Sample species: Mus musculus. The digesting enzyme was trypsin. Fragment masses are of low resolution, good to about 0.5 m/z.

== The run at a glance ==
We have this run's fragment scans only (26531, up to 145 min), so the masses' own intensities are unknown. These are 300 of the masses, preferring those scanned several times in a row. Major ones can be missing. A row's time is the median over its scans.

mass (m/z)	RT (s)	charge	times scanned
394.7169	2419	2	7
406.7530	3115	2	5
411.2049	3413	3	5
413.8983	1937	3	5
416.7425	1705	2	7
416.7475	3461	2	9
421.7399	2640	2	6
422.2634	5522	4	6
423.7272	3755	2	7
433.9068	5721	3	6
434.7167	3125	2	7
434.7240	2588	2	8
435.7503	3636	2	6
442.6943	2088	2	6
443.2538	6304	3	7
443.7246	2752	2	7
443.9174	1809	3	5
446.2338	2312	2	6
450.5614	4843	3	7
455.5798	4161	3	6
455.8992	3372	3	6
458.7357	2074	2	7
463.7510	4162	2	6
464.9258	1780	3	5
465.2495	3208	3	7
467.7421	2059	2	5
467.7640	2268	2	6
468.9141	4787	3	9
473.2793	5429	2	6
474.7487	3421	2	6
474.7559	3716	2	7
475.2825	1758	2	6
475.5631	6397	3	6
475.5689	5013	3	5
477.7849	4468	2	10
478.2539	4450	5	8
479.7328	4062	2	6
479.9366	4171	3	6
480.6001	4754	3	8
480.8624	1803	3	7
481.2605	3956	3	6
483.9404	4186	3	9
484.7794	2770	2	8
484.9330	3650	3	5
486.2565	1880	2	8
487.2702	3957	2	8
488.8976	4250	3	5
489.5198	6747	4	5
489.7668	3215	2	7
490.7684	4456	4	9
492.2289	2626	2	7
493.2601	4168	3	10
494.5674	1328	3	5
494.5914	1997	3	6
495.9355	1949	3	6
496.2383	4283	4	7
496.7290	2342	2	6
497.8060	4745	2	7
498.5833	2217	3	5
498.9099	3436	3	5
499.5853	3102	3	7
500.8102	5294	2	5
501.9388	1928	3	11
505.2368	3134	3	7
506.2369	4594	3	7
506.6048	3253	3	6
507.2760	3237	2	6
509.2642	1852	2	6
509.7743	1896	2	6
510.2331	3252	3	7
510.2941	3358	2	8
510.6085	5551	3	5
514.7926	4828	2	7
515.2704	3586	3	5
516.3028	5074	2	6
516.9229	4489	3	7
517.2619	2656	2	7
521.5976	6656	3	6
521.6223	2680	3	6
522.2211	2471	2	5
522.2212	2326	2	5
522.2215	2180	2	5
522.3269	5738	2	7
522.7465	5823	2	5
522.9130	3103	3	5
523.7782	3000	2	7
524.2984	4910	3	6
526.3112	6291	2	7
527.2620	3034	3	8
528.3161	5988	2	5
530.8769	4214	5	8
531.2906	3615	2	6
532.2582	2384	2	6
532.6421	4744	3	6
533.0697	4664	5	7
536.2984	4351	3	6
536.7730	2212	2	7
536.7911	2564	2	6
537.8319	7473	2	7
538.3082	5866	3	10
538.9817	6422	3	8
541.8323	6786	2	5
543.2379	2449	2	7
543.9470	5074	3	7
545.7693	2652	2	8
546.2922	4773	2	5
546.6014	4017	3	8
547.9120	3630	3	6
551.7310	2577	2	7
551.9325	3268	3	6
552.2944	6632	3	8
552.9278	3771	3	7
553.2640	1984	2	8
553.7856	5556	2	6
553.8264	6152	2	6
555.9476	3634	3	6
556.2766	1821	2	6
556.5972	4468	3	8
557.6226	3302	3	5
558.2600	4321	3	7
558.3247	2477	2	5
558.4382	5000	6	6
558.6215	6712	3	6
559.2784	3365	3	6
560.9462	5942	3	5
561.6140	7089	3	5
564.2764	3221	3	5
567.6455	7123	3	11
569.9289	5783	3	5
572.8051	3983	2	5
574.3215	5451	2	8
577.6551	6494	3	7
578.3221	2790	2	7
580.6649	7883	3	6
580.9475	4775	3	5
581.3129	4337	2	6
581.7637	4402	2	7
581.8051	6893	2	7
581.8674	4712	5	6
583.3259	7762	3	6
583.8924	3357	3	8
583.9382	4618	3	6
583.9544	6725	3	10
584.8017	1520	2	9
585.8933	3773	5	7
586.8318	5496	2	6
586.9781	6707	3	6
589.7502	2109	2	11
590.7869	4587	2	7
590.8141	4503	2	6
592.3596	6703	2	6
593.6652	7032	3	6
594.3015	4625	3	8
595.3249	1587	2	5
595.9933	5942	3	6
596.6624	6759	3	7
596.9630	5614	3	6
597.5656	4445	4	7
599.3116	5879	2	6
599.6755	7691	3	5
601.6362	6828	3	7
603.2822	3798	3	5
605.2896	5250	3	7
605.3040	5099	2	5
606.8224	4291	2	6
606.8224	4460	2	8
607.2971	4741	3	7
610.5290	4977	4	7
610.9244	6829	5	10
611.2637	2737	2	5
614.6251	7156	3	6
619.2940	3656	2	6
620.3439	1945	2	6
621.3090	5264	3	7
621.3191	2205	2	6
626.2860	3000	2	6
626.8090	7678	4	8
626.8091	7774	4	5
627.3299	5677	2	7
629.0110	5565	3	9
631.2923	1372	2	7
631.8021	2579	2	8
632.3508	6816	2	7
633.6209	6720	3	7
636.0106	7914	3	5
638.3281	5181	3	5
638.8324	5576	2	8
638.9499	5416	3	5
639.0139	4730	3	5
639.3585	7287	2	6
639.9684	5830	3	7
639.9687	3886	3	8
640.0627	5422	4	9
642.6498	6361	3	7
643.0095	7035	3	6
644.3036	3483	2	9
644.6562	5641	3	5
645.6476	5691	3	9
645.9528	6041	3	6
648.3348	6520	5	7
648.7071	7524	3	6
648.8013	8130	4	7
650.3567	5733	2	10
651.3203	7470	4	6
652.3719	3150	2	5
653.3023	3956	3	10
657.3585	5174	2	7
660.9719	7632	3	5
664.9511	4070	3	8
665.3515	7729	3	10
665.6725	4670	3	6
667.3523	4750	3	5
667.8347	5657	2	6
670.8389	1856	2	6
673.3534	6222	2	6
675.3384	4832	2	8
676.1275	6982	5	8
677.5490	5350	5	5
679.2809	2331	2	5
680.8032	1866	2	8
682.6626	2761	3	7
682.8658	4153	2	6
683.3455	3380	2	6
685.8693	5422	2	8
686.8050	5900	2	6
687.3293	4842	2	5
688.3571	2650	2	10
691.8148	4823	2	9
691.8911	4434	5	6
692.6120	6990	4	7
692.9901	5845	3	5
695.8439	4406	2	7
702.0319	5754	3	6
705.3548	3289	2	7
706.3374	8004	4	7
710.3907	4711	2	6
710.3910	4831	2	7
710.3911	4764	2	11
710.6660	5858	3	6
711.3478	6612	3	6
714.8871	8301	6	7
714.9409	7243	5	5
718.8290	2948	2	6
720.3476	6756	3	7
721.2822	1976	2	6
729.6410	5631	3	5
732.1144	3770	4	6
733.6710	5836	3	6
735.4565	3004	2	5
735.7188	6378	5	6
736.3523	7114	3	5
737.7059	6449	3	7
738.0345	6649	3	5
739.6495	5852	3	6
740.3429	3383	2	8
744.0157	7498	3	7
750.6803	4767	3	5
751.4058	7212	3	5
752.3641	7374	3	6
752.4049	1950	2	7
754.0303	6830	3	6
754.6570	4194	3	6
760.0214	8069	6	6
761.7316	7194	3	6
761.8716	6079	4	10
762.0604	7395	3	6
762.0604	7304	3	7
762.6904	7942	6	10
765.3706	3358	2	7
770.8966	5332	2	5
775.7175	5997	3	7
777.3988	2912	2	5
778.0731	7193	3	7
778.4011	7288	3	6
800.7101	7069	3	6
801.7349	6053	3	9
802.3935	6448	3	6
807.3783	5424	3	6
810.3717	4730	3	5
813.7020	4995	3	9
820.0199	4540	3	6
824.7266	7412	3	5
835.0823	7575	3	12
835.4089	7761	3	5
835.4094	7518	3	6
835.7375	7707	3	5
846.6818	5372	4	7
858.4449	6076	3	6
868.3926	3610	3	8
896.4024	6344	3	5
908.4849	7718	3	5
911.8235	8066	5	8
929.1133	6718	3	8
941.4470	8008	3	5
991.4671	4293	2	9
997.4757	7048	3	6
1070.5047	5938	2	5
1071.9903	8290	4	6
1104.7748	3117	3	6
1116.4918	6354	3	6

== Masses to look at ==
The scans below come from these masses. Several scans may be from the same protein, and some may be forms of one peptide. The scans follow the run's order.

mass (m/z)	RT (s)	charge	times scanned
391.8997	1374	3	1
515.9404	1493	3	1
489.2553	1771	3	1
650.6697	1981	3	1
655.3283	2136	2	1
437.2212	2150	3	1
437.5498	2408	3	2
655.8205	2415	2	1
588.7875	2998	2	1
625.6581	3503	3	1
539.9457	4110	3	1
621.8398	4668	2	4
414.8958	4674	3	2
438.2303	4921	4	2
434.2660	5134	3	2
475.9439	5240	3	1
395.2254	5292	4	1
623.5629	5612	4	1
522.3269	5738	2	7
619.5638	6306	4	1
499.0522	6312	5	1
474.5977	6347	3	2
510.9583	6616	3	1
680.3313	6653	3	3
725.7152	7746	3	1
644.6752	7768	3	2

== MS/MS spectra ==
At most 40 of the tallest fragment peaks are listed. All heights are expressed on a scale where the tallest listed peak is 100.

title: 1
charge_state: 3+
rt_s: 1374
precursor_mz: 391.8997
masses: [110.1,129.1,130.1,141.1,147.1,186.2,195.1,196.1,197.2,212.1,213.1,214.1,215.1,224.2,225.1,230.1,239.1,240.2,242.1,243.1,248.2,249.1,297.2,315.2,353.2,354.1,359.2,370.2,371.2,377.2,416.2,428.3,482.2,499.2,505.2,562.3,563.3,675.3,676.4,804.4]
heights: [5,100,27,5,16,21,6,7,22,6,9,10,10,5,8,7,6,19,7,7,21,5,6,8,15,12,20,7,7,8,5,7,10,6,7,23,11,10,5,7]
Explained peaks: y1 at 147.1, y2 at 248.2, y3 at 377.2, y5 at 562.3, y6 at 675.3, y7 at 804.4, b3 at 370.2, b4 at 499.2, y2-H2O at 230.1, y3-H2O at 359.2, b2-H2O at 239.1, b2-NH3 at 240.2, b3-NH3 at 353.2, b4-NH3 at 482.2, y1-H2O or b2++ at 129.1, y5 iso1 at 563.3, y6 iso1 at 676.4
Shortlist: {"KQLELGKETK": "99%"}
Source protein: Alpha-1-acid glycoprotein 1 (Orm1, Q60590)

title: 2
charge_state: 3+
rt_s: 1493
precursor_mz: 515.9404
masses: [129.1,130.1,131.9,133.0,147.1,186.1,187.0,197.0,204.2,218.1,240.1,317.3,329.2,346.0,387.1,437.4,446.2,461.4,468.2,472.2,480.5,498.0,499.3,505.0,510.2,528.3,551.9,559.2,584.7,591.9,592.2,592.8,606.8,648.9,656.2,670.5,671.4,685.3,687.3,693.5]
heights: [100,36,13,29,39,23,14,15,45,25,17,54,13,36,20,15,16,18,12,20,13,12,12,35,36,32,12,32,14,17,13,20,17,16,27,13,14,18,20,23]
Explained peaks: y1 at 147.1, y2 at 204.2, y3 at 317.3, y4 at 446.2, y5 at 559.2, y8++ at 472.2, y12++ at 693.5, b2 at 218.1, b3 at 346.0, y1-H2O at 129.1, y2-H2O at 186.1, b3-NH3 at 329.2, a1 at 133.0, parent-H2O+++ at 510.2
Shortlist: {"C[Carbamidomethyl]GQQEKKQLELGK": "99%"}
Source protein: Alpha-1-acid glycoprotein 1 (Orm1, Q60590)

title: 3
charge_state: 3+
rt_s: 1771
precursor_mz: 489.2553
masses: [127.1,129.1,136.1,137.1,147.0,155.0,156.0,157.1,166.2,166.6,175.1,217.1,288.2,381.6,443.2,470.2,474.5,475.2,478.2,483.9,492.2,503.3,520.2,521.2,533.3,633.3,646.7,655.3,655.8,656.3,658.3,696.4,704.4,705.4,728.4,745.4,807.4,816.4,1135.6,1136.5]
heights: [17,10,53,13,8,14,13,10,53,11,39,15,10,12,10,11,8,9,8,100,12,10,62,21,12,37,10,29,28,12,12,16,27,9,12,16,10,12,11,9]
Explained peaks: y1 at 175.1, y2++ at 166.2, y6++ at 381.6, y11++ at 655.3, b4 at 520.2, b5 at 633.3, b6 at 704.4, b10 at 1135.6, y3-NH3 at 443.2, y5-NH3 at 658.3, y6-NH3 at 745.4, y7-NH3 at 816.4, b4-NH3 at 503.3, a1 at 129.1, a4 at 492.2, b4 iso1 at 521.2, b6 iso1 at 705.4, b10 iso1 at 1136.5
Shortlist: {"RFSEIASNTERR": "99%"}
Source protein: Chitinase-3-like protein 1 (Chi3l1, Q61362)

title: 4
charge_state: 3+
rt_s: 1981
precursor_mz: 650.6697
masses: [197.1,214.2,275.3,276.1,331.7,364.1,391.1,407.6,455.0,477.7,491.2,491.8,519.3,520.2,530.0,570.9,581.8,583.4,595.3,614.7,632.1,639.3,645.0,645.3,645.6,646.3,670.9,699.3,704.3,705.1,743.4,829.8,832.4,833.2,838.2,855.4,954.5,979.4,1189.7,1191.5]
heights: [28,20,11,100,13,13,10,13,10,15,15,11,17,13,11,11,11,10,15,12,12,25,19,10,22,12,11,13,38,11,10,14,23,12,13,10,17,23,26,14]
Explained peaks: y2 at 276.1, y3 at 391.1, y4 at 519.3, y6 at 704.3, y7 at 832.4, y8 at 979.4, y10 at 1189.7, y10++ at 595.3, y11++ at 639.3, y15++ at 855.4, b15++ at 838.2, b7-H2O at 743.4, a2 at 214.2, a6 at 646.3, parent-H2O+++ at 645.0, y6 iso1 at 705.1, y7 iso1 at 833.2
Shortlist: {"QITGHHSPLFQGQKDTR": "99%"}
Source protein: Chitinase-3-like protein 1 (Chi3l1, Q61362)

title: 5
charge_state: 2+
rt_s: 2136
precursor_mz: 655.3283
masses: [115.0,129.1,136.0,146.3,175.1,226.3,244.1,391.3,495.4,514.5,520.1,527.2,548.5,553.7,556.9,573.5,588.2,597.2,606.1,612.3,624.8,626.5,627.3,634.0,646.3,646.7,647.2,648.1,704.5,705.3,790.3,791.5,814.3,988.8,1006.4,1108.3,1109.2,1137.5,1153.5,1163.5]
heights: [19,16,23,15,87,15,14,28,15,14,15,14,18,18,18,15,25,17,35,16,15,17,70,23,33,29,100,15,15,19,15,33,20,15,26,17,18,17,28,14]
Explained peaks: y1 at 175.1, y5 at 606.1, y7 at 790.3, y10 at 1153.5, b4 at 520.1, b7 at 791.5, y5-H2O at 588.2, a1 at 129.1, y9 or b9 at 1006.4, parent-H2O++ at 646.3, parent-NH3++ at 647.2
Shortlist: {"RFSEIASNTER": "99%"}
Source protein: Chitinase-3-like protein 1 (Chi3l1, Q61362)

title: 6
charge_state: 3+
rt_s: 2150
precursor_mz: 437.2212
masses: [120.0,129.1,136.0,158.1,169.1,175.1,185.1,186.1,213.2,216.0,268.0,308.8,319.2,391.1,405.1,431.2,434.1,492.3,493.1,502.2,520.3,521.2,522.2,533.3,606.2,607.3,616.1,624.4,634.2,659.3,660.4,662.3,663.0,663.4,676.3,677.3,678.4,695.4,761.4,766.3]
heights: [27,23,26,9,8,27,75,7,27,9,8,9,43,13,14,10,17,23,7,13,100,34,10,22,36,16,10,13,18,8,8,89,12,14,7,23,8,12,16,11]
The same neutral mass as scan 5, in a different charge state and at about the same time. The peaks in common include that scan's b4, y1 and y5.
Explained peaks: y1 at 175.1, y3 at 405.1, y5 at 606.2, y6 at 677.3, b3 at 391.1, b4 at 520.3, y1-NH3 at 158.1, y6-H2O at 659.3, a1 at 129.1, a6 at 676.3, b4-H2O or y4-NH3 at 502.2, parent-H2O+++ at 431.2, F immonium at 120.0, b4 iso1 at 521.2, y5 iso1 at 607.3, y6 iso1 at 678.4
Shortlist: {"RFSEIASNTER": "99%"}
Source protein: Chitinase-3-like protein 1 (Chi3l1, Q61362)

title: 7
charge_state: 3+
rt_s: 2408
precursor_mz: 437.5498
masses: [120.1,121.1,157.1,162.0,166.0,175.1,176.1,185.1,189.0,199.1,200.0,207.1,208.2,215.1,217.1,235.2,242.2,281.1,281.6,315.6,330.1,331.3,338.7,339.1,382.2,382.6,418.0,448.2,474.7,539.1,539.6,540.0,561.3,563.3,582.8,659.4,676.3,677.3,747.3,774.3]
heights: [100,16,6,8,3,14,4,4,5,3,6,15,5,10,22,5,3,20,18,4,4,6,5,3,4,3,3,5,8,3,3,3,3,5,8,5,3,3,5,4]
Explained peaks: y1 at 175.1, y2 at 331.3, y4 at 561.3, y4++ at 281.1, y5 at 676.3, y5++ at 338.7, y6++ at 382.2, y8++ at 474.7, y9++ at 539.1, b2 at 235.2, b2-H2O at 217.1, a2 at 207.1, F immonium at 120.1
Shortlist: {"FSEIASN[Deamidated]TERR": "98%"}
Source protein: Chitinase-3-like protein 1 (Chi3l1, Q61362)

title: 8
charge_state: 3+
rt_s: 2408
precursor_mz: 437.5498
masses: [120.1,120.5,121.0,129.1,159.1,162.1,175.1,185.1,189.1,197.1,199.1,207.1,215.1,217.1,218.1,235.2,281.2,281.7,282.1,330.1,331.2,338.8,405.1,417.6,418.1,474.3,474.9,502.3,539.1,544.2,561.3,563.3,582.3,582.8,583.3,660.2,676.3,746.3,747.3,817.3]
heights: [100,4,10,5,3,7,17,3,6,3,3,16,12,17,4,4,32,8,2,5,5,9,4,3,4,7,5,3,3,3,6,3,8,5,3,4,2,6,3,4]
The same precursor as scan 7 and at about the same time. Shared peaks include scan 7's b2, y1, y4, y4++, y5, y5++ and y8++.
Explained peaks: y1 at 175.1, y4 at 561.3, y4++ at 281.2, y5 at 676.3, y5++ at 338.8, y8++ at 474.3, y10++ at 582.3, b2 at 235.2, b2-H2O at 217.1, a2 at 207.1, F immonium at 120.1
Shortlist: {"FSEIASN[Deamidated]TERR": "99%"}
Source protein: Chitinase-3-like protein 1 (Chi3l1, Q61362)

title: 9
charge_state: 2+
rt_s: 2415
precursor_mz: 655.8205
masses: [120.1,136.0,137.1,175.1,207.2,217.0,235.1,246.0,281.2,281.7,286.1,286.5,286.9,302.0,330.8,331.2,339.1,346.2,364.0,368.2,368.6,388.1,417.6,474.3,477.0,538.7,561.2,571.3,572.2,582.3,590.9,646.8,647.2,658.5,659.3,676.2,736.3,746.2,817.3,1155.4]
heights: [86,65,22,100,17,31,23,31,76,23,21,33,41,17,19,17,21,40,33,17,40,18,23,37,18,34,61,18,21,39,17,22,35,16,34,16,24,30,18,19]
Same neutral mass as scan 7, at another charge and at about the same time. Recurring here: that scan's b2, y1, y2, y4, y5, y5++, y8++ and y9++.
Explained peaks: y1 at 175.1, y2 at 331.2, y4 at 561.2, y5 at 676.2, y5++ at 339.1, y7++ at 417.6, y8++ at 474.3, y9++ at 538.7, y10++ at 582.3, b2 at 235.1, b3 at 364.0, b4 at 477.0, y6-NH3 at 746.2, y7-NH3 at 817.3, b2-H2O at 217.0, b3-H2O at 346.2, a2 at 207.2, parent-H2O++ at 647.2
Shortlist: {"FSEIASN[Deamidated]TERR": "99%"}
Source protein: Chitinase-3-like protein 1 (Chi3l1, Q61362)

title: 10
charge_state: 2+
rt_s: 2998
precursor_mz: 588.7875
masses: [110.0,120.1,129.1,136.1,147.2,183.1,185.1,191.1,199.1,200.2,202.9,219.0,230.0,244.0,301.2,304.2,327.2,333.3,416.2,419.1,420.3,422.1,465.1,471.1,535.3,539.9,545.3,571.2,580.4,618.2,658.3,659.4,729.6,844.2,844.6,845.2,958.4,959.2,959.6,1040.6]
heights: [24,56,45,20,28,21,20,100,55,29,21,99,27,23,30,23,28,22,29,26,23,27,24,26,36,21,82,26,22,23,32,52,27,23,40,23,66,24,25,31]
Explained peaks: y2 at 304.2, y4 at 545.3, y5 at 658.3, y6 at 729.6, y7 at 844.6, y8 at 958.4, b2 at 219.0, b3 at 333.3, a1 at 120.1, a2 at 191.1
Shortlist: {"M[Oxidation]ANDAILQER": "99%"}
Source protein: Nuclear receptor coactivator 5 (Ncoa5, Q91W39)

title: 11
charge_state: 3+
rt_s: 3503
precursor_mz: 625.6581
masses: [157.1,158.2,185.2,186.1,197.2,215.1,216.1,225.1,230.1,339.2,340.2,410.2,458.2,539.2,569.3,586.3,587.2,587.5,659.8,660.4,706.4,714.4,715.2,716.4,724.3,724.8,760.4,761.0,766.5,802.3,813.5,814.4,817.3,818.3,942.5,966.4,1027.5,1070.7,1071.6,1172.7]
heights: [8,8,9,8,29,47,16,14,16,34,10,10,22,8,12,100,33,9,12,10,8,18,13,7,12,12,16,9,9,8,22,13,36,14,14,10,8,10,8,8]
Explained peaks: y5 at 586.3, y6 at 714.4, y7 at 813.5, y8 at 942.5, y9 at 1070.7, y11++ at 659.8, y12++ at 724.3, y13++ at 760.4, y14++ at 817.3, y5-NH3 at 569.3, b2-H2O at 225.1, b3-H2O at 339.2, b4-H2O at 410.2, b8-H2O++ at 458.2, a2 at 215.1, b5-H2O or y14-H2O+++ at 539.2, y5 iso1 at 587.2, y7 iso1 at 814.4, y9 iso1 at 1071.6
Shortlist: {"ELNAEFTKEVQPGREK": "99%"}
Source protein: Chitinase-3-like protein 1 (Chi3l1, Q61362)

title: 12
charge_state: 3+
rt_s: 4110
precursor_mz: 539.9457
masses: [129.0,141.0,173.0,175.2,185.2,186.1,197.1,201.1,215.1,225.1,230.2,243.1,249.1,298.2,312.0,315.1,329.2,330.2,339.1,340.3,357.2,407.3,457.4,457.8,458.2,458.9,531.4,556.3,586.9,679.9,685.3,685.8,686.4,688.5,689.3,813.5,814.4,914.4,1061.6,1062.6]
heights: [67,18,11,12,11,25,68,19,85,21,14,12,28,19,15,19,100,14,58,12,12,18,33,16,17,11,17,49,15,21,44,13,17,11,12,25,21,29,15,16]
Compared with scan 11, this peptide measures about 257.14 Da lighter. Moved by the same mass: that scan's y5 to 329.2 (y3 here), y6 to 457.4 (y4 here), y7 to 556.3 (y5 here), y8 to 685.3 (y6 here), y9 to 813.5 (y7 here).
Explained peaks: y1 at 175.2, y3 at 329.2, y4 at 457.4, y5 at 556.3, y6 at 685.3, y7 at 813.5, y7++ at 407.3, y8 at 914.4, y8++ at 457.8, y9 at 1061.6, y9++ at 531.4, y12++ at 688.5, b2 at 243.1, b3 at 357.2, b9 at 1062.6, y10-H2O++ at 586.9, b2-H2O at 225.1, b3-H2O at 339.1, a2 at 215.1
Shortlist: {"ELNAEFTKEVQPGR": "99%"}
Source protein: Chitinase-3-like protein 1 (Chi3l1, Q61362)

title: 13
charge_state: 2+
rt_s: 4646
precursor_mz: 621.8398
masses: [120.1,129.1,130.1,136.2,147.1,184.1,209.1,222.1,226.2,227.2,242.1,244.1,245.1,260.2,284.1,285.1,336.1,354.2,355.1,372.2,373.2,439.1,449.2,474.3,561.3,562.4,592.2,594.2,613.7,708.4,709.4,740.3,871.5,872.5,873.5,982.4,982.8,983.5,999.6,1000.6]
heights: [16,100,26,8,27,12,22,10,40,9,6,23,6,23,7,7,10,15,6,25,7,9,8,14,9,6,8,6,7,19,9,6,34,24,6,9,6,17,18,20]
Explained peaks: y1 at 147.1, y2 at 260.2, y4 at 474.3, y5 at 561.3, y6 at 708.4, y7 at 871.5, y8 at 999.6, b2 at 244.1, b3 at 372.2, b8 at 983.5, y1-H2O at 129.1, y2-H2O at 242.1, y8-NH3 at 982.4, b2-H2O at 226.2, b3-H2O at 354.2, F immonium at 120.1, Y immonium at 136.2, y6 iso1 at 709.4, y7 iso1 at 872.5
Shortlist: {"DKQYFSTLIK": "99%"}
Source protein: Chitinase-3-like protein 1 (Chi3l1, Q61362)

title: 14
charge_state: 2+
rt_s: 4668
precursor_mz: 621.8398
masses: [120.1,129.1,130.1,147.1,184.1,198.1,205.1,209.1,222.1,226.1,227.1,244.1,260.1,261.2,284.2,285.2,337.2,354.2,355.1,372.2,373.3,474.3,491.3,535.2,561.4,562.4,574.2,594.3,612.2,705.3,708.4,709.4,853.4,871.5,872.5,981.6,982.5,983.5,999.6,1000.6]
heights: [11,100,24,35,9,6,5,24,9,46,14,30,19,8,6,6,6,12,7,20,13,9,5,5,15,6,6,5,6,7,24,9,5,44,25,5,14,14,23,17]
Same precursor as scan 13 and at about the same time. Shared peaks include that scan's b8, y1, y2, y4, y5, y6, y7 and y8.
Explained peaks: y1 at 147.1, y2 at 260.1, y3 at 373.3, y4 at 474.3, y5 at 561.4, y6 at 708.4, y7 at 871.5, y8 at 999.6, b2 at 244.1, b3 at 372.2, b4 at 535.2, b8 at 983.5, y1-H2O at 129.1, y8-H2O at 981.6, y8-NH3 at 982.5, y8-H2O++ at 491.3, b2-H2O at 226.1, b3-H2O at 354.2, F immonium at 120.1, y5 iso1 at 562.4, y6 iso1 at 709.4, y7 iso1 at 872.5, y8 iso1 at 1000.6
Shortlist: {"DKQYFSTLIK": "99%"}
Source protein: Chitinase-3-like protein 1 (Chi3l1, Q61362)

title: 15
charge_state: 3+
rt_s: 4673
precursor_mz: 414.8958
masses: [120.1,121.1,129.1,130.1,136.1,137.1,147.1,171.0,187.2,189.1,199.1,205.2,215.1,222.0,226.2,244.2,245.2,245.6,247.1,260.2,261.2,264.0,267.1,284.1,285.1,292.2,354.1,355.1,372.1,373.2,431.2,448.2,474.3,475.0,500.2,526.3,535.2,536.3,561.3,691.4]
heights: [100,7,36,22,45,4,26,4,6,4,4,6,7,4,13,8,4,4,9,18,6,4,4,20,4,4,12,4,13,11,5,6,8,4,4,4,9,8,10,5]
Same neutral mass as scan 13, at another charge and at about the same time. The peaks in common include scan 13's b2, b3, y1, y2, y4 and y5.
Explained peaks: y1 at 147.1, y2 at 260.2, y3 at 373.2, y4 at 474.3, y5 at 561.3, y8++ at 500.2, b2 at 244.2, b3 at 372.1, b4 at 535.2, y1-H2O at 129.1, b2-H2O at 226.2, b3-H2O at 354.1, F immonium at 120.1, Y immonium at 136.1, b3-H2O iso1 at 355.1
Shortlist: {"DKQYFSTLIK": "99%"}
Source protein: Chitinase-3-like protein 1 (Chi3l1, Q61362)

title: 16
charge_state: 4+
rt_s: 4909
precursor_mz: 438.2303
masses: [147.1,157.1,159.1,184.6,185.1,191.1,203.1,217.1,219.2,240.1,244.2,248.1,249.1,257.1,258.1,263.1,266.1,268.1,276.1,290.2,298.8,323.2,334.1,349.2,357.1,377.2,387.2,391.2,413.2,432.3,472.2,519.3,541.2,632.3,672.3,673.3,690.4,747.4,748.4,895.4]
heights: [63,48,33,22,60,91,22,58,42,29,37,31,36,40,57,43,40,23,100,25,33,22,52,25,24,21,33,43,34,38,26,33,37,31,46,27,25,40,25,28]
Explained peaks: y1 at 147.1, y2 at 276.1, y3 at 391.2, y4 at 519.3, y5 at 632.3, y6 at 747.4, b2 at 266.1, b3 at 323.2, b5 at 541.2, b6 at 672.3, b2-H2O at 248.1, b4-NH3 at 377.2, y6 iso1 at 748.4
Shortlist: {"KHGAFMLAFDLKDEK": "99%"}
Source protein: Alpha-1-acid glycoprotein 1 (Orm1, Q60590)

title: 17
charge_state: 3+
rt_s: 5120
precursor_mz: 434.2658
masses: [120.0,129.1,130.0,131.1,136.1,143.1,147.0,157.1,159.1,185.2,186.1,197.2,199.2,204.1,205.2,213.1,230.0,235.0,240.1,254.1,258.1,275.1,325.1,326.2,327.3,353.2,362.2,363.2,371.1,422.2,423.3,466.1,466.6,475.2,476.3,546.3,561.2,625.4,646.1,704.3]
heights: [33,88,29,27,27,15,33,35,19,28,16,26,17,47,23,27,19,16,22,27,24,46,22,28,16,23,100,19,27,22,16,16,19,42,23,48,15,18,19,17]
Explained peaks: y1 at 147.0, y2 at 204.1, y3 at 275.1, y4 at 362.2, y5 at 475.2, y6 at 546.3, y8 at 704.3, b2 at 258.1, b3 at 371.1, y1-H2O at 129.1, b2-H2O at 240.1, a2 at 230.0, b3-H2O or y8++ at 353.2, y4 iso1 at 363.2
Shortlist: {"EKLLLSAALSAGK": "99%"}
Source protein: Chitinase-3-like protein 1 (Chi3l1, Q61362)

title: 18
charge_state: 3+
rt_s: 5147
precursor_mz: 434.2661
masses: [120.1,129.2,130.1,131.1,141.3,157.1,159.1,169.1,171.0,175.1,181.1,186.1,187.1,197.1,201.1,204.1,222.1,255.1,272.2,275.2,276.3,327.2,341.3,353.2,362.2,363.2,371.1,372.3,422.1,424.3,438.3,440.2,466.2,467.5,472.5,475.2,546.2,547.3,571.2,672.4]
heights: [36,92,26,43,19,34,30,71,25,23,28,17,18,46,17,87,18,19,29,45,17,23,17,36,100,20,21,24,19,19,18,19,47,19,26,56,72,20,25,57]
Same precursor as scan 17 and at about the same time. Recurring here: that scan's b3, y2, y3, y4, y5 and y6.
Explained peaks: y2 at 204.1, y3 at 275.2, y4 at 362.2, y5 at 475.2, y6 at 546.2, y10++ at 466.2, b3 at 371.1, y2-NH3 at 187.1, y2-H2O or b3++ at 186.1, y4 iso1 at 363.2, y6 iso1 at 547.3
Shortlist: {"EKLLLSAALSAGK": "99%"}
Source protein: Chitinase-3-like protein 1 (Chi3l1, Q61362)

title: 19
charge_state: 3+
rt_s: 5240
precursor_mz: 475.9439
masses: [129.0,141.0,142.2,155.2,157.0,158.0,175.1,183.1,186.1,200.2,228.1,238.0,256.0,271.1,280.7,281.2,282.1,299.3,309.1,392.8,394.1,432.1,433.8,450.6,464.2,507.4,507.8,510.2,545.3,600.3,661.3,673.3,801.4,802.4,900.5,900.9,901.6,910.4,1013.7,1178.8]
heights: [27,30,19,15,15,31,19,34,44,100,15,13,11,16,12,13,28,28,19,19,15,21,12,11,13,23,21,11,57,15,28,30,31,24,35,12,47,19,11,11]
Explained peaks: y1 at 175.1, y3 at 432.1, y4 at 545.3, y5 at 673.3, y6 at 801.4, y7 at 900.5, y7++ at 450.6, y8 at 1013.7, y8++ at 507.4, y10++ at 600.3, b2 at 228.1, y1-H2O at 157.0, y1-NH3 at 158.0, a2 at 200.2
Shortlist: {"NLNAIVQKLQER": "98%"}
Source protein: Coronin-1A (Coro1a, O89053)

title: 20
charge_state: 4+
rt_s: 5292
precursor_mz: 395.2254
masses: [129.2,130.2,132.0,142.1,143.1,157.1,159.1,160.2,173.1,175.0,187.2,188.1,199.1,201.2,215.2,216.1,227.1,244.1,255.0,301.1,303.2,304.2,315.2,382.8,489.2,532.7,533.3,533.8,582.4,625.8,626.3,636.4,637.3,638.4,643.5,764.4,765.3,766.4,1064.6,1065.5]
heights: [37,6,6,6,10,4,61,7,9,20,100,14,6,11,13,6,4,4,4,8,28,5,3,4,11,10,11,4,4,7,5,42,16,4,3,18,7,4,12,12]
Explained peaks: y1 at 175.0, y2 at 303.2, y4 at 489.2, y5 at 636.4, y6 at 764.4, y9 at 1064.6, y9++ at 532.7, y10++ at 582.4, y11++ at 625.8, b2 at 215.2, y1-H2O at 157.1, a2 at 187.2, W immonium at 159.1, y5 iso1 at 637.3, y6 iso1 at 765.3
Shortlist: {"TLLSVGGWKFGEKR": "99%"}
Source protein: Chitinase-3-like protein 1 (Chi3l1, Q61362)

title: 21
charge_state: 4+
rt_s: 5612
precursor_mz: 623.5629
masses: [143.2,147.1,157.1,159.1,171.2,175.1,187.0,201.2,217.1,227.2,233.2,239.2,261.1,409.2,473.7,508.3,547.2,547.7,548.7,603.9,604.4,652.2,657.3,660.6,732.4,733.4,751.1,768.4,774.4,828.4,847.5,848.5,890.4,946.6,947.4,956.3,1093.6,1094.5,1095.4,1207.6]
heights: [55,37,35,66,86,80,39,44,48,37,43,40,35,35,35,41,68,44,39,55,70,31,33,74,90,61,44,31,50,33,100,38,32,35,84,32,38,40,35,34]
Explained peaks: y1 at 175.1, y5 at 732.4, y6 at 847.5, y7 at 946.6, y7++ at 473.7, y8 at 1093.6, y9++ at 603.9, y10++ at 660.6, y12++ at 768.4, y14++ at 890.4, b2 at 171.2, b4 at 409.2, b5 at 508.3, b9 at 956.3, y1-H2O at 157.1, b6-H2O or y8++ at 547.2, W immonium at 159.1, y6 iso1 at 848.5
Shortlist: {"AVTHVGM[Oxidation]DESEIIFVDWKKDR": "99%"}
Source protein: Alpha-1-acid glycoprotein 1 (Orm1, Q60590) (or a close relative)

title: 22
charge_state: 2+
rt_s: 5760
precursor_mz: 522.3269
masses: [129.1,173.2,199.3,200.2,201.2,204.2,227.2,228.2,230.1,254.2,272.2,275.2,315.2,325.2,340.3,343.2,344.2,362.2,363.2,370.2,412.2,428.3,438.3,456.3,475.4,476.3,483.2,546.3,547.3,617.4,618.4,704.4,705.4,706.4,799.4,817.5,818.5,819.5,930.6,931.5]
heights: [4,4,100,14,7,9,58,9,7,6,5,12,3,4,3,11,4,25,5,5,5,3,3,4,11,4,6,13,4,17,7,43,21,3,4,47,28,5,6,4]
Relative to scan 17, the neutral mass is about 257.14 Da lighter. The peaks in common include scan 17's y2, y3, y4, y5, y6 and y8.
Explained peaks: y2 at 204.2, y3 at 275.2, y4 at 362.2, y5 at 475.4, y6 at 546.3, y7 at 617.4, y8 at 704.4, y9 at 817.5, y10 at 930.6, b2 at 227.2, b3 at 340.3, y1-H2O at 129.1, y9-H2O at 799.4, a2 at 199.3, y4 iso1 at 363.2, y5 iso1 at 476.3, y6 iso1 at 547.3, y7 iso1 at 618.4, y8 iso1 at 705.4, y9 iso1 at 818.5
Shortlist: {"LLLSAALSAGK": "99%"}
Source protein: Chitinase-3-like protein 1 (Chi3l1, Q61362)

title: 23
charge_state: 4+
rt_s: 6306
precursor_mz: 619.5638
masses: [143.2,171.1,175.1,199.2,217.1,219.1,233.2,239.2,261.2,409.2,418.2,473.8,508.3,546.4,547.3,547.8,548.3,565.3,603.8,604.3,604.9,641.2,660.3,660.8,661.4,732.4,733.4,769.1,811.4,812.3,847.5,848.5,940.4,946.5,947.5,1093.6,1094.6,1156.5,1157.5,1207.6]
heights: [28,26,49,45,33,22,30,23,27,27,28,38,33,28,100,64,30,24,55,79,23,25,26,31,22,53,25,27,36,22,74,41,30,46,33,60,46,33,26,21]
Compared with scan 21, this peptide measures about 16.00 Da lighter. Recurring here: that scan's y1, y5, y6, y7, y7++, y8, y9++ and y10++. Moved by the same mass: scan 21's b9 to 940.4.
Explained peaks: y1 at 175.1, y3 at 418.2, y4 at 546.4, y5 at 732.4, y6 at 847.5, y7 at 946.5, y7++ at 473.8, y8 at 1093.6, y9++ at 603.8, y10++ at 660.8, b2 at 171.1, b4 at 409.2, b5 at 508.3, b6 at 565.3, b8 at 811.4, b9 at 940.4, b11 at 1156.5, a2 at 143.2, b6-H2O or y8++ at 547.3, y5 iso1 at 733.4, b8 iso1 at 812.3, y6 iso1 at 848.5, y7 iso1 at 947.5, y8 iso1 at 1094.6, b11 iso1 at 1157.5
Shortlist: {"AVTHVGMDESEIIFVDWKKDR": "99%"}
Source protein: Alpha-1-acid glycoprotein 1 (Orm1, Q60590) (or a close relative)

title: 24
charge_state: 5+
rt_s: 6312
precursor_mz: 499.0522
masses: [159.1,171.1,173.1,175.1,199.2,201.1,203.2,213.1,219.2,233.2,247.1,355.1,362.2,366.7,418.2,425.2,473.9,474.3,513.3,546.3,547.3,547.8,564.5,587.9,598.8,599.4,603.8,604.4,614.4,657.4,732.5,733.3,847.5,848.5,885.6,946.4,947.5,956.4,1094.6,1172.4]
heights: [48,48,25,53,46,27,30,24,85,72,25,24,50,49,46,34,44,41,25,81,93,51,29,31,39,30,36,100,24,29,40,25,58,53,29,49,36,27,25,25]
Same neutral mass as scan 21, in a different charge state, but 12 min later. Recurring here: scan 21's b2, b9, y1, y5, y6, y7 and y7++.
Explained peaks: y1 at 175.1, y3 at 418.2, y4 at 546.3, y5 at 732.5, y5++ at 366.7, y6 at 847.5, y7 at 946.4, y7++ at 473.9, b2 at 171.1, b9 at 956.4, b11 at 1172.4, b10-H2O++ at 513.3, b6-H2O or y8++ at 547.3, W immonium at 159.1, y5 iso1 at 733.3, y7 iso1 at 947.5
Shortlist: {"AVTHVGM[Oxidation]DESEIIFVDWKKDR": "98%"}
Source protein: Alpha-1-acid glycoprotein 1 (Orm1, Q60590) (or a close relative)

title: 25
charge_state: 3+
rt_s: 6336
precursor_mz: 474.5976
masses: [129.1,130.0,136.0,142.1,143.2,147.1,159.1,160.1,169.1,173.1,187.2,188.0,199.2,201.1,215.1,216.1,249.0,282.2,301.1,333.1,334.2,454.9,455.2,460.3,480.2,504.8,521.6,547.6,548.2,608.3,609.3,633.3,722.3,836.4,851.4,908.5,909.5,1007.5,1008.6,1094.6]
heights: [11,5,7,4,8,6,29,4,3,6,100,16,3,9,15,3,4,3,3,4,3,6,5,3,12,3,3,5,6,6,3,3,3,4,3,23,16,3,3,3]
Against scan 20, the neutral mass is about 156.10 Da lighter. Shared peaks include scan 20's b2. Shifted by that mass: that scan's y2 to 147.1 (y1 here), y4 to 333.1 (y3 here), y5 to 480.2 (y4 here), y6 to 608.3 (y5 here), y9 to 908.5 (y8 here).
Explained peaks: y1 at 147.1, y3 at 333.1, y4 at 480.2, y5 at 608.3, y7 at 851.4, y8 at 908.5, y8++ at 454.9, y9 at 1007.5, y10 at 1094.6, b2 at 215.1, y1-H2O at 129.1, a2 at 187.2, W immonium at 159.1, y5 iso1 at 609.3, y8 iso1 at 909.5
Shortlist: {"TLLSVGGWKFGEK": "99%"}
Source protein: Chitinase-3-like protein 1 (Chi3l1, Q61362)

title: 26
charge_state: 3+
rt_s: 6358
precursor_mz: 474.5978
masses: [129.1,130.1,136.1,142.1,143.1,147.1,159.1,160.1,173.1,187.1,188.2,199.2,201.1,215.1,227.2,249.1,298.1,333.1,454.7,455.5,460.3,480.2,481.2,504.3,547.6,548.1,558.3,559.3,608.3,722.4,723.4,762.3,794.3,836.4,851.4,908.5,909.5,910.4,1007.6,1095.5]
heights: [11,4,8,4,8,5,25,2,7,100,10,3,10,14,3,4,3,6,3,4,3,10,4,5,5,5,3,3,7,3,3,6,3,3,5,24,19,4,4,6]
Same precursor as scan 25 and at about the same time. Recurring here: scan 25's y1, y3, y4, y5, y7, y8, y8++ and y9.
Explained peaks: y1 at 147.1, y3 at 333.1, y4 at 480.2, y5 at 608.3, y6 at 794.3, y7 at 851.4, y8 at 908.5, y8++ at 454.7, y9 at 1007.6, y9++ at 504.3, b2 at 215.1, y1-H2O at 129.1, a2 at 187.1, W immonium at 159.1, y4 iso1 at 481.2
Shortlist: {"TLLSVGGWKFGEK": "99%"}
Source protein: Chitinase-3-like protein 1 (Chi3l1, Q61362)

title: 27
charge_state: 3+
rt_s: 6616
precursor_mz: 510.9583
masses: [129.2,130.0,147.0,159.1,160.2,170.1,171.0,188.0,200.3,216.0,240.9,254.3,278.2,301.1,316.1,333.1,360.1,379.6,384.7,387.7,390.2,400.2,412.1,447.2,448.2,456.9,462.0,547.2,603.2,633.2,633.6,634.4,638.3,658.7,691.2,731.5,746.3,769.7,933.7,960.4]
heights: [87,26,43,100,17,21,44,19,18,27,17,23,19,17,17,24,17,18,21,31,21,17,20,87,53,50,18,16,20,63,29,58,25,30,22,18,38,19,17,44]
Explained peaks: y1 at 147.0, y2 at 333.1, y3 at 390.2, y4 at 447.2, y6 at 633.2, y7 at 746.3, y9 at 960.4, y12++ at 658.7, b2 at 216.0, y2-NH3 at 316.1, a2 at 188.0, b7-NH3++ or b7-H2O++ at 384.7, W immonium at 159.1
Shortlist: {"NTNLKTLLSVGGWK": "99%"}
Source protein: Chitinase-3-like protein 1 (Chi3l1, Q61362)

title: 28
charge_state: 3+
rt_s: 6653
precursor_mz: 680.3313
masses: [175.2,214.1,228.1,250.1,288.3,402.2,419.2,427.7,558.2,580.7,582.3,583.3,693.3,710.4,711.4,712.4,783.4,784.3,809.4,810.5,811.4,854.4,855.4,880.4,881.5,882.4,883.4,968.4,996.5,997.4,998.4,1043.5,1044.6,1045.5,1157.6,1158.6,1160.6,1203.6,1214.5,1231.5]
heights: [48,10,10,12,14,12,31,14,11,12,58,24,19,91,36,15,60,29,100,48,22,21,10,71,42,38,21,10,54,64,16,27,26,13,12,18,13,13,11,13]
Explained peaks: y1 at 175.2, y2 at 288.3, y5 at 710.4, y6 at 809.4, y7 at 880.4, y8 at 1043.5, y9 at 1157.6, b6 at 783.4, b8 at 996.5, b9++ at 580.7, y5-NH3 at 693.3, a7 at 854.4, b3-NH3 or y3-NH3 at 402.2, y3 or b3 at 419.2, y4 or b4 at 582.3, y5 iso1 at 711.4, b6 iso1 at 784.3, y6 iso1 at 810.5, y7 iso1 at 881.5
Shortlist: {"FDRYSNVNYAVQYMIR": "99%"}
Source protein: Chitinase-3-like protein 1 (Chi3l1, Q61362)

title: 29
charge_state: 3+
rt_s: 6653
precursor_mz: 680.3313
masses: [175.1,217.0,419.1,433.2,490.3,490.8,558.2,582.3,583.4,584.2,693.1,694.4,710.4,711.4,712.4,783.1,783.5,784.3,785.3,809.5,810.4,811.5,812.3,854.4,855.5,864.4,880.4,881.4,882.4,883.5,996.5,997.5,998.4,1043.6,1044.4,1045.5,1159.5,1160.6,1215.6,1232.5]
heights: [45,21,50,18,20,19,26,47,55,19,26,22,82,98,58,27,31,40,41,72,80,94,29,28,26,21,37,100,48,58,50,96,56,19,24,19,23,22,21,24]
Same precursor as scan 28 and at about the same time. Shared peaks include that scan's b6, b8, y1, y5, y6, y7 and y8.
Explained peaks: y1 at 175.1, y4 at 582.3, y5 at 710.4, y6 at 809.5, y7 at 880.4, y8 at 1043.6, b6 at 783.5, b8 at 996.5, b9 at 1159.5, b7-H2O at 864.4, a7 at 854.4, y3 or b3 at 419.1
Shortlist: {"FDRYSNVNYAVQYMIR": "99%"}
Source protein: Chitinase-3-like protein 1 (Chi3l1, Q61362)

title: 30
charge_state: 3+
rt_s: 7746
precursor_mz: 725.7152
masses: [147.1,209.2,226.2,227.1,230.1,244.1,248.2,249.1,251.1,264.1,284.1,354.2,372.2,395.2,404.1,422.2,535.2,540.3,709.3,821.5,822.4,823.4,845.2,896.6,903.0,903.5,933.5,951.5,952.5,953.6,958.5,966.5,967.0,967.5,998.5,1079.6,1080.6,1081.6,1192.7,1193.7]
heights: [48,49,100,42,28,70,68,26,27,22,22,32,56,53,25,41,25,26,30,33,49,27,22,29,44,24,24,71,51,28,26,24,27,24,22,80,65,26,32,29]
Relative to scan 15, the neutral mass is about 932.46 Da heavier. The peaks in common include that scan's b2, b3, b4 and y1. Shifted by that mass: scan 15's y2 to 1192.7 (y10 here).
Explained peaks: y1 at 147.1, y2 at 248.2, y3 at 395.2, y6 at 709.3, y7 at 822.4, y8 at 951.5, y9 at 1079.6, y9++ at 540.3, y10 at 1192.7, y16++ at 967.0, b2 at 244.1, b3 at 372.2, b4 at 535.2, y2-H2O at 230.1, y8-H2O at 933.5, b2-H2O at 226.2, b3-H2O at 354.2, y7 iso1 at 823.4, y8 iso1 at 952.5, y9 iso1 at 1080.6, y10 iso1 at 1193.7
Shortlist: {"DKQYFSTLIKELNAEFTK": "99%"}
Source protein: Chitinase-3-like protein 1 (Chi3l1, Q61362)

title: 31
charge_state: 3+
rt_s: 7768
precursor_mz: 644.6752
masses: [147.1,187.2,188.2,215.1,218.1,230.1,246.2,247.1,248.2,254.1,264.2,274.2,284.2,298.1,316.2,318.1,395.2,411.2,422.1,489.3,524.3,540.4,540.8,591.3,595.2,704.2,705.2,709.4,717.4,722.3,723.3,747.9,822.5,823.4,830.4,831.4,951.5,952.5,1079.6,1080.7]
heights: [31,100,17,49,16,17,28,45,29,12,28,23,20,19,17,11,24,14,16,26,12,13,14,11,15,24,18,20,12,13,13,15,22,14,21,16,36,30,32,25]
Against scan 30, the neutral mass is about 243.12 Da lighter. Shared peaks include scan 30's y1, y2, y3, y6, y7, y8, y9 and y9++.
Explained peaks: y1 at 147.1, y2 at 248.2, y3 at 395.2, y4 at 524.3, y5 at 595.2, y5++ at 298.1, y6 at 709.4, y7 at 822.5, y8 at 951.5, y9 at 1079.6, y9++ at 540.8, y12++ at 704.2, y2-H2O at 230.1, b2-H2O at 274.2, b3-NH3 at 422.1, b6-H2O at 722.3, a2 at 264.2, a3 at 411.2, y7 iso1 at 823.4, y9 iso1 at 1080.7
Shortlist: {"QYFSTLIKELNAEFTK": "99%"}
Source protein: Chitinase-3-like protein 1 (Chi3l1, Q61362)

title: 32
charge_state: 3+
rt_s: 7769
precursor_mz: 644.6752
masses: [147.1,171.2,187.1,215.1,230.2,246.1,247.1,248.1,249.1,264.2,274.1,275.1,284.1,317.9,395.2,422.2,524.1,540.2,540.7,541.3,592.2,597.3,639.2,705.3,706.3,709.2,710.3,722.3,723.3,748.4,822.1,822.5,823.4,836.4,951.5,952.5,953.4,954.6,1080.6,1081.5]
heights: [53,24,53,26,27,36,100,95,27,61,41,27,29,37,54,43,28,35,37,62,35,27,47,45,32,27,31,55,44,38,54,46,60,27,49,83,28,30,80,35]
The same precursor as scan 31 and at about the same time. Recurring here: that scan's y1, y2, y3, y4, y6, y7, y8 and y9++.
Explained peaks: y1 at 147.1, y2 at 248.1, y3 at 395.2, y4 at 524.1, y6 at 709.2, y7 at 822.5, y8 at 951.5, y9++ at 540.7, y10++ at 597.3, b12++ at 705.3, y2-H2O at 230.2, b2-H2O at 274.1, b3-NH3 at 422.2, b6-H2O at 722.3, b7-NH3 at 836.4, a2 at 264.2
Shortlist: {"QYFSTLIKELNAEFTK": "99%"}
Source protein: Chitinase-3-like protein 1 (Chi3l1, Q61362)

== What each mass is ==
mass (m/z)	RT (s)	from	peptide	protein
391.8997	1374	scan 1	KQLELGKETK	Orm1
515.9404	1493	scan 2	C[Carbamidomethyl]GQQEKKQLELGK	Orm1
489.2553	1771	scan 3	RFSEIASNTERR	Chi3l1
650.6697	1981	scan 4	QITGHHSPLFQGQKDTR	Chi3l1
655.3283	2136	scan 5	RFSEIASNTER	Chi3l1
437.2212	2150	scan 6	RFSEIASNTER	Chi3l1
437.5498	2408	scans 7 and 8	FSEIASN[Deamidated]TERR	Chi3l1
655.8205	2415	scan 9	FSEIASN[Deamidated]TERR	Chi3l1
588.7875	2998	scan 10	M[Oxidation]ANDAILQER	Ncoa5
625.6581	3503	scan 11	ELNAEFTKEVQPGREK	Chi3l1
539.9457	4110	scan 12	ELNAEFTKEVQPGR	Chi3l1
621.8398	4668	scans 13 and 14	DKQYFSTLIK	Chi3l1
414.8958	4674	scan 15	DKQYFSTLIK	Chi3l1
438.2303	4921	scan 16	KHGAFMLAFDLKDEK	Orm1
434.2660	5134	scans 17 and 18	EKLLLSAALSAGK	Chi3l1
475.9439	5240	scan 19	NLNAIVQKLQER	Coro1a
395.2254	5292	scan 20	TLLSVGGWKFGEKR	Chi3l1
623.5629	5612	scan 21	AVTHVGM[Oxidation]DESEIIFVDWKKDR	Orm1 (or a close relative)
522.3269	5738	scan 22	LLLSAALSAGK	Chi3l1
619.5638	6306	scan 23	AVTHVGMDESEIIFVDWKKDR	Orm1 (or a close relative)
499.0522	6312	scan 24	AVTHVGM[Oxidation]DESEIIFVDWKKDR	Orm1 (or a close relative)
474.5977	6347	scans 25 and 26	TLLSVGGWKFGEK	Chi3l1
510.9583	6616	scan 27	NTNLKTLLSVGGWK	Chi3l1
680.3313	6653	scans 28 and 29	FDRYSNVNYAVQYMIR	Chi3l1
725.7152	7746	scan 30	DKQYFSTLIKELNAEFTK	Chi3l1
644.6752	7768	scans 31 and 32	QYFSTLIKELNAEFTK	Chi3l1

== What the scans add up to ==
- Scans 1, 2, 16, 21, 23 and 24: 4 peptides of Alpha-1-acid glycoprotein 1 (Orm1, Q60590). These scans cover residues 125-139 and 163-199 of its 207 residues. 1 of the peptides could also come from a close relative.
- Scans 3, 4, 5, 6, 7, 8, 9, 11, 12, 13, 14, 15, 17, 18, 20, 22, 25, 26, 27, 28, 29, 30, 31 and 32: 15 peptides of Chitinase-3-like protein 1 (Chi3l1, Q61362). These scans cover residues 96-125, 155-191 and 223-255 of its 389 residues.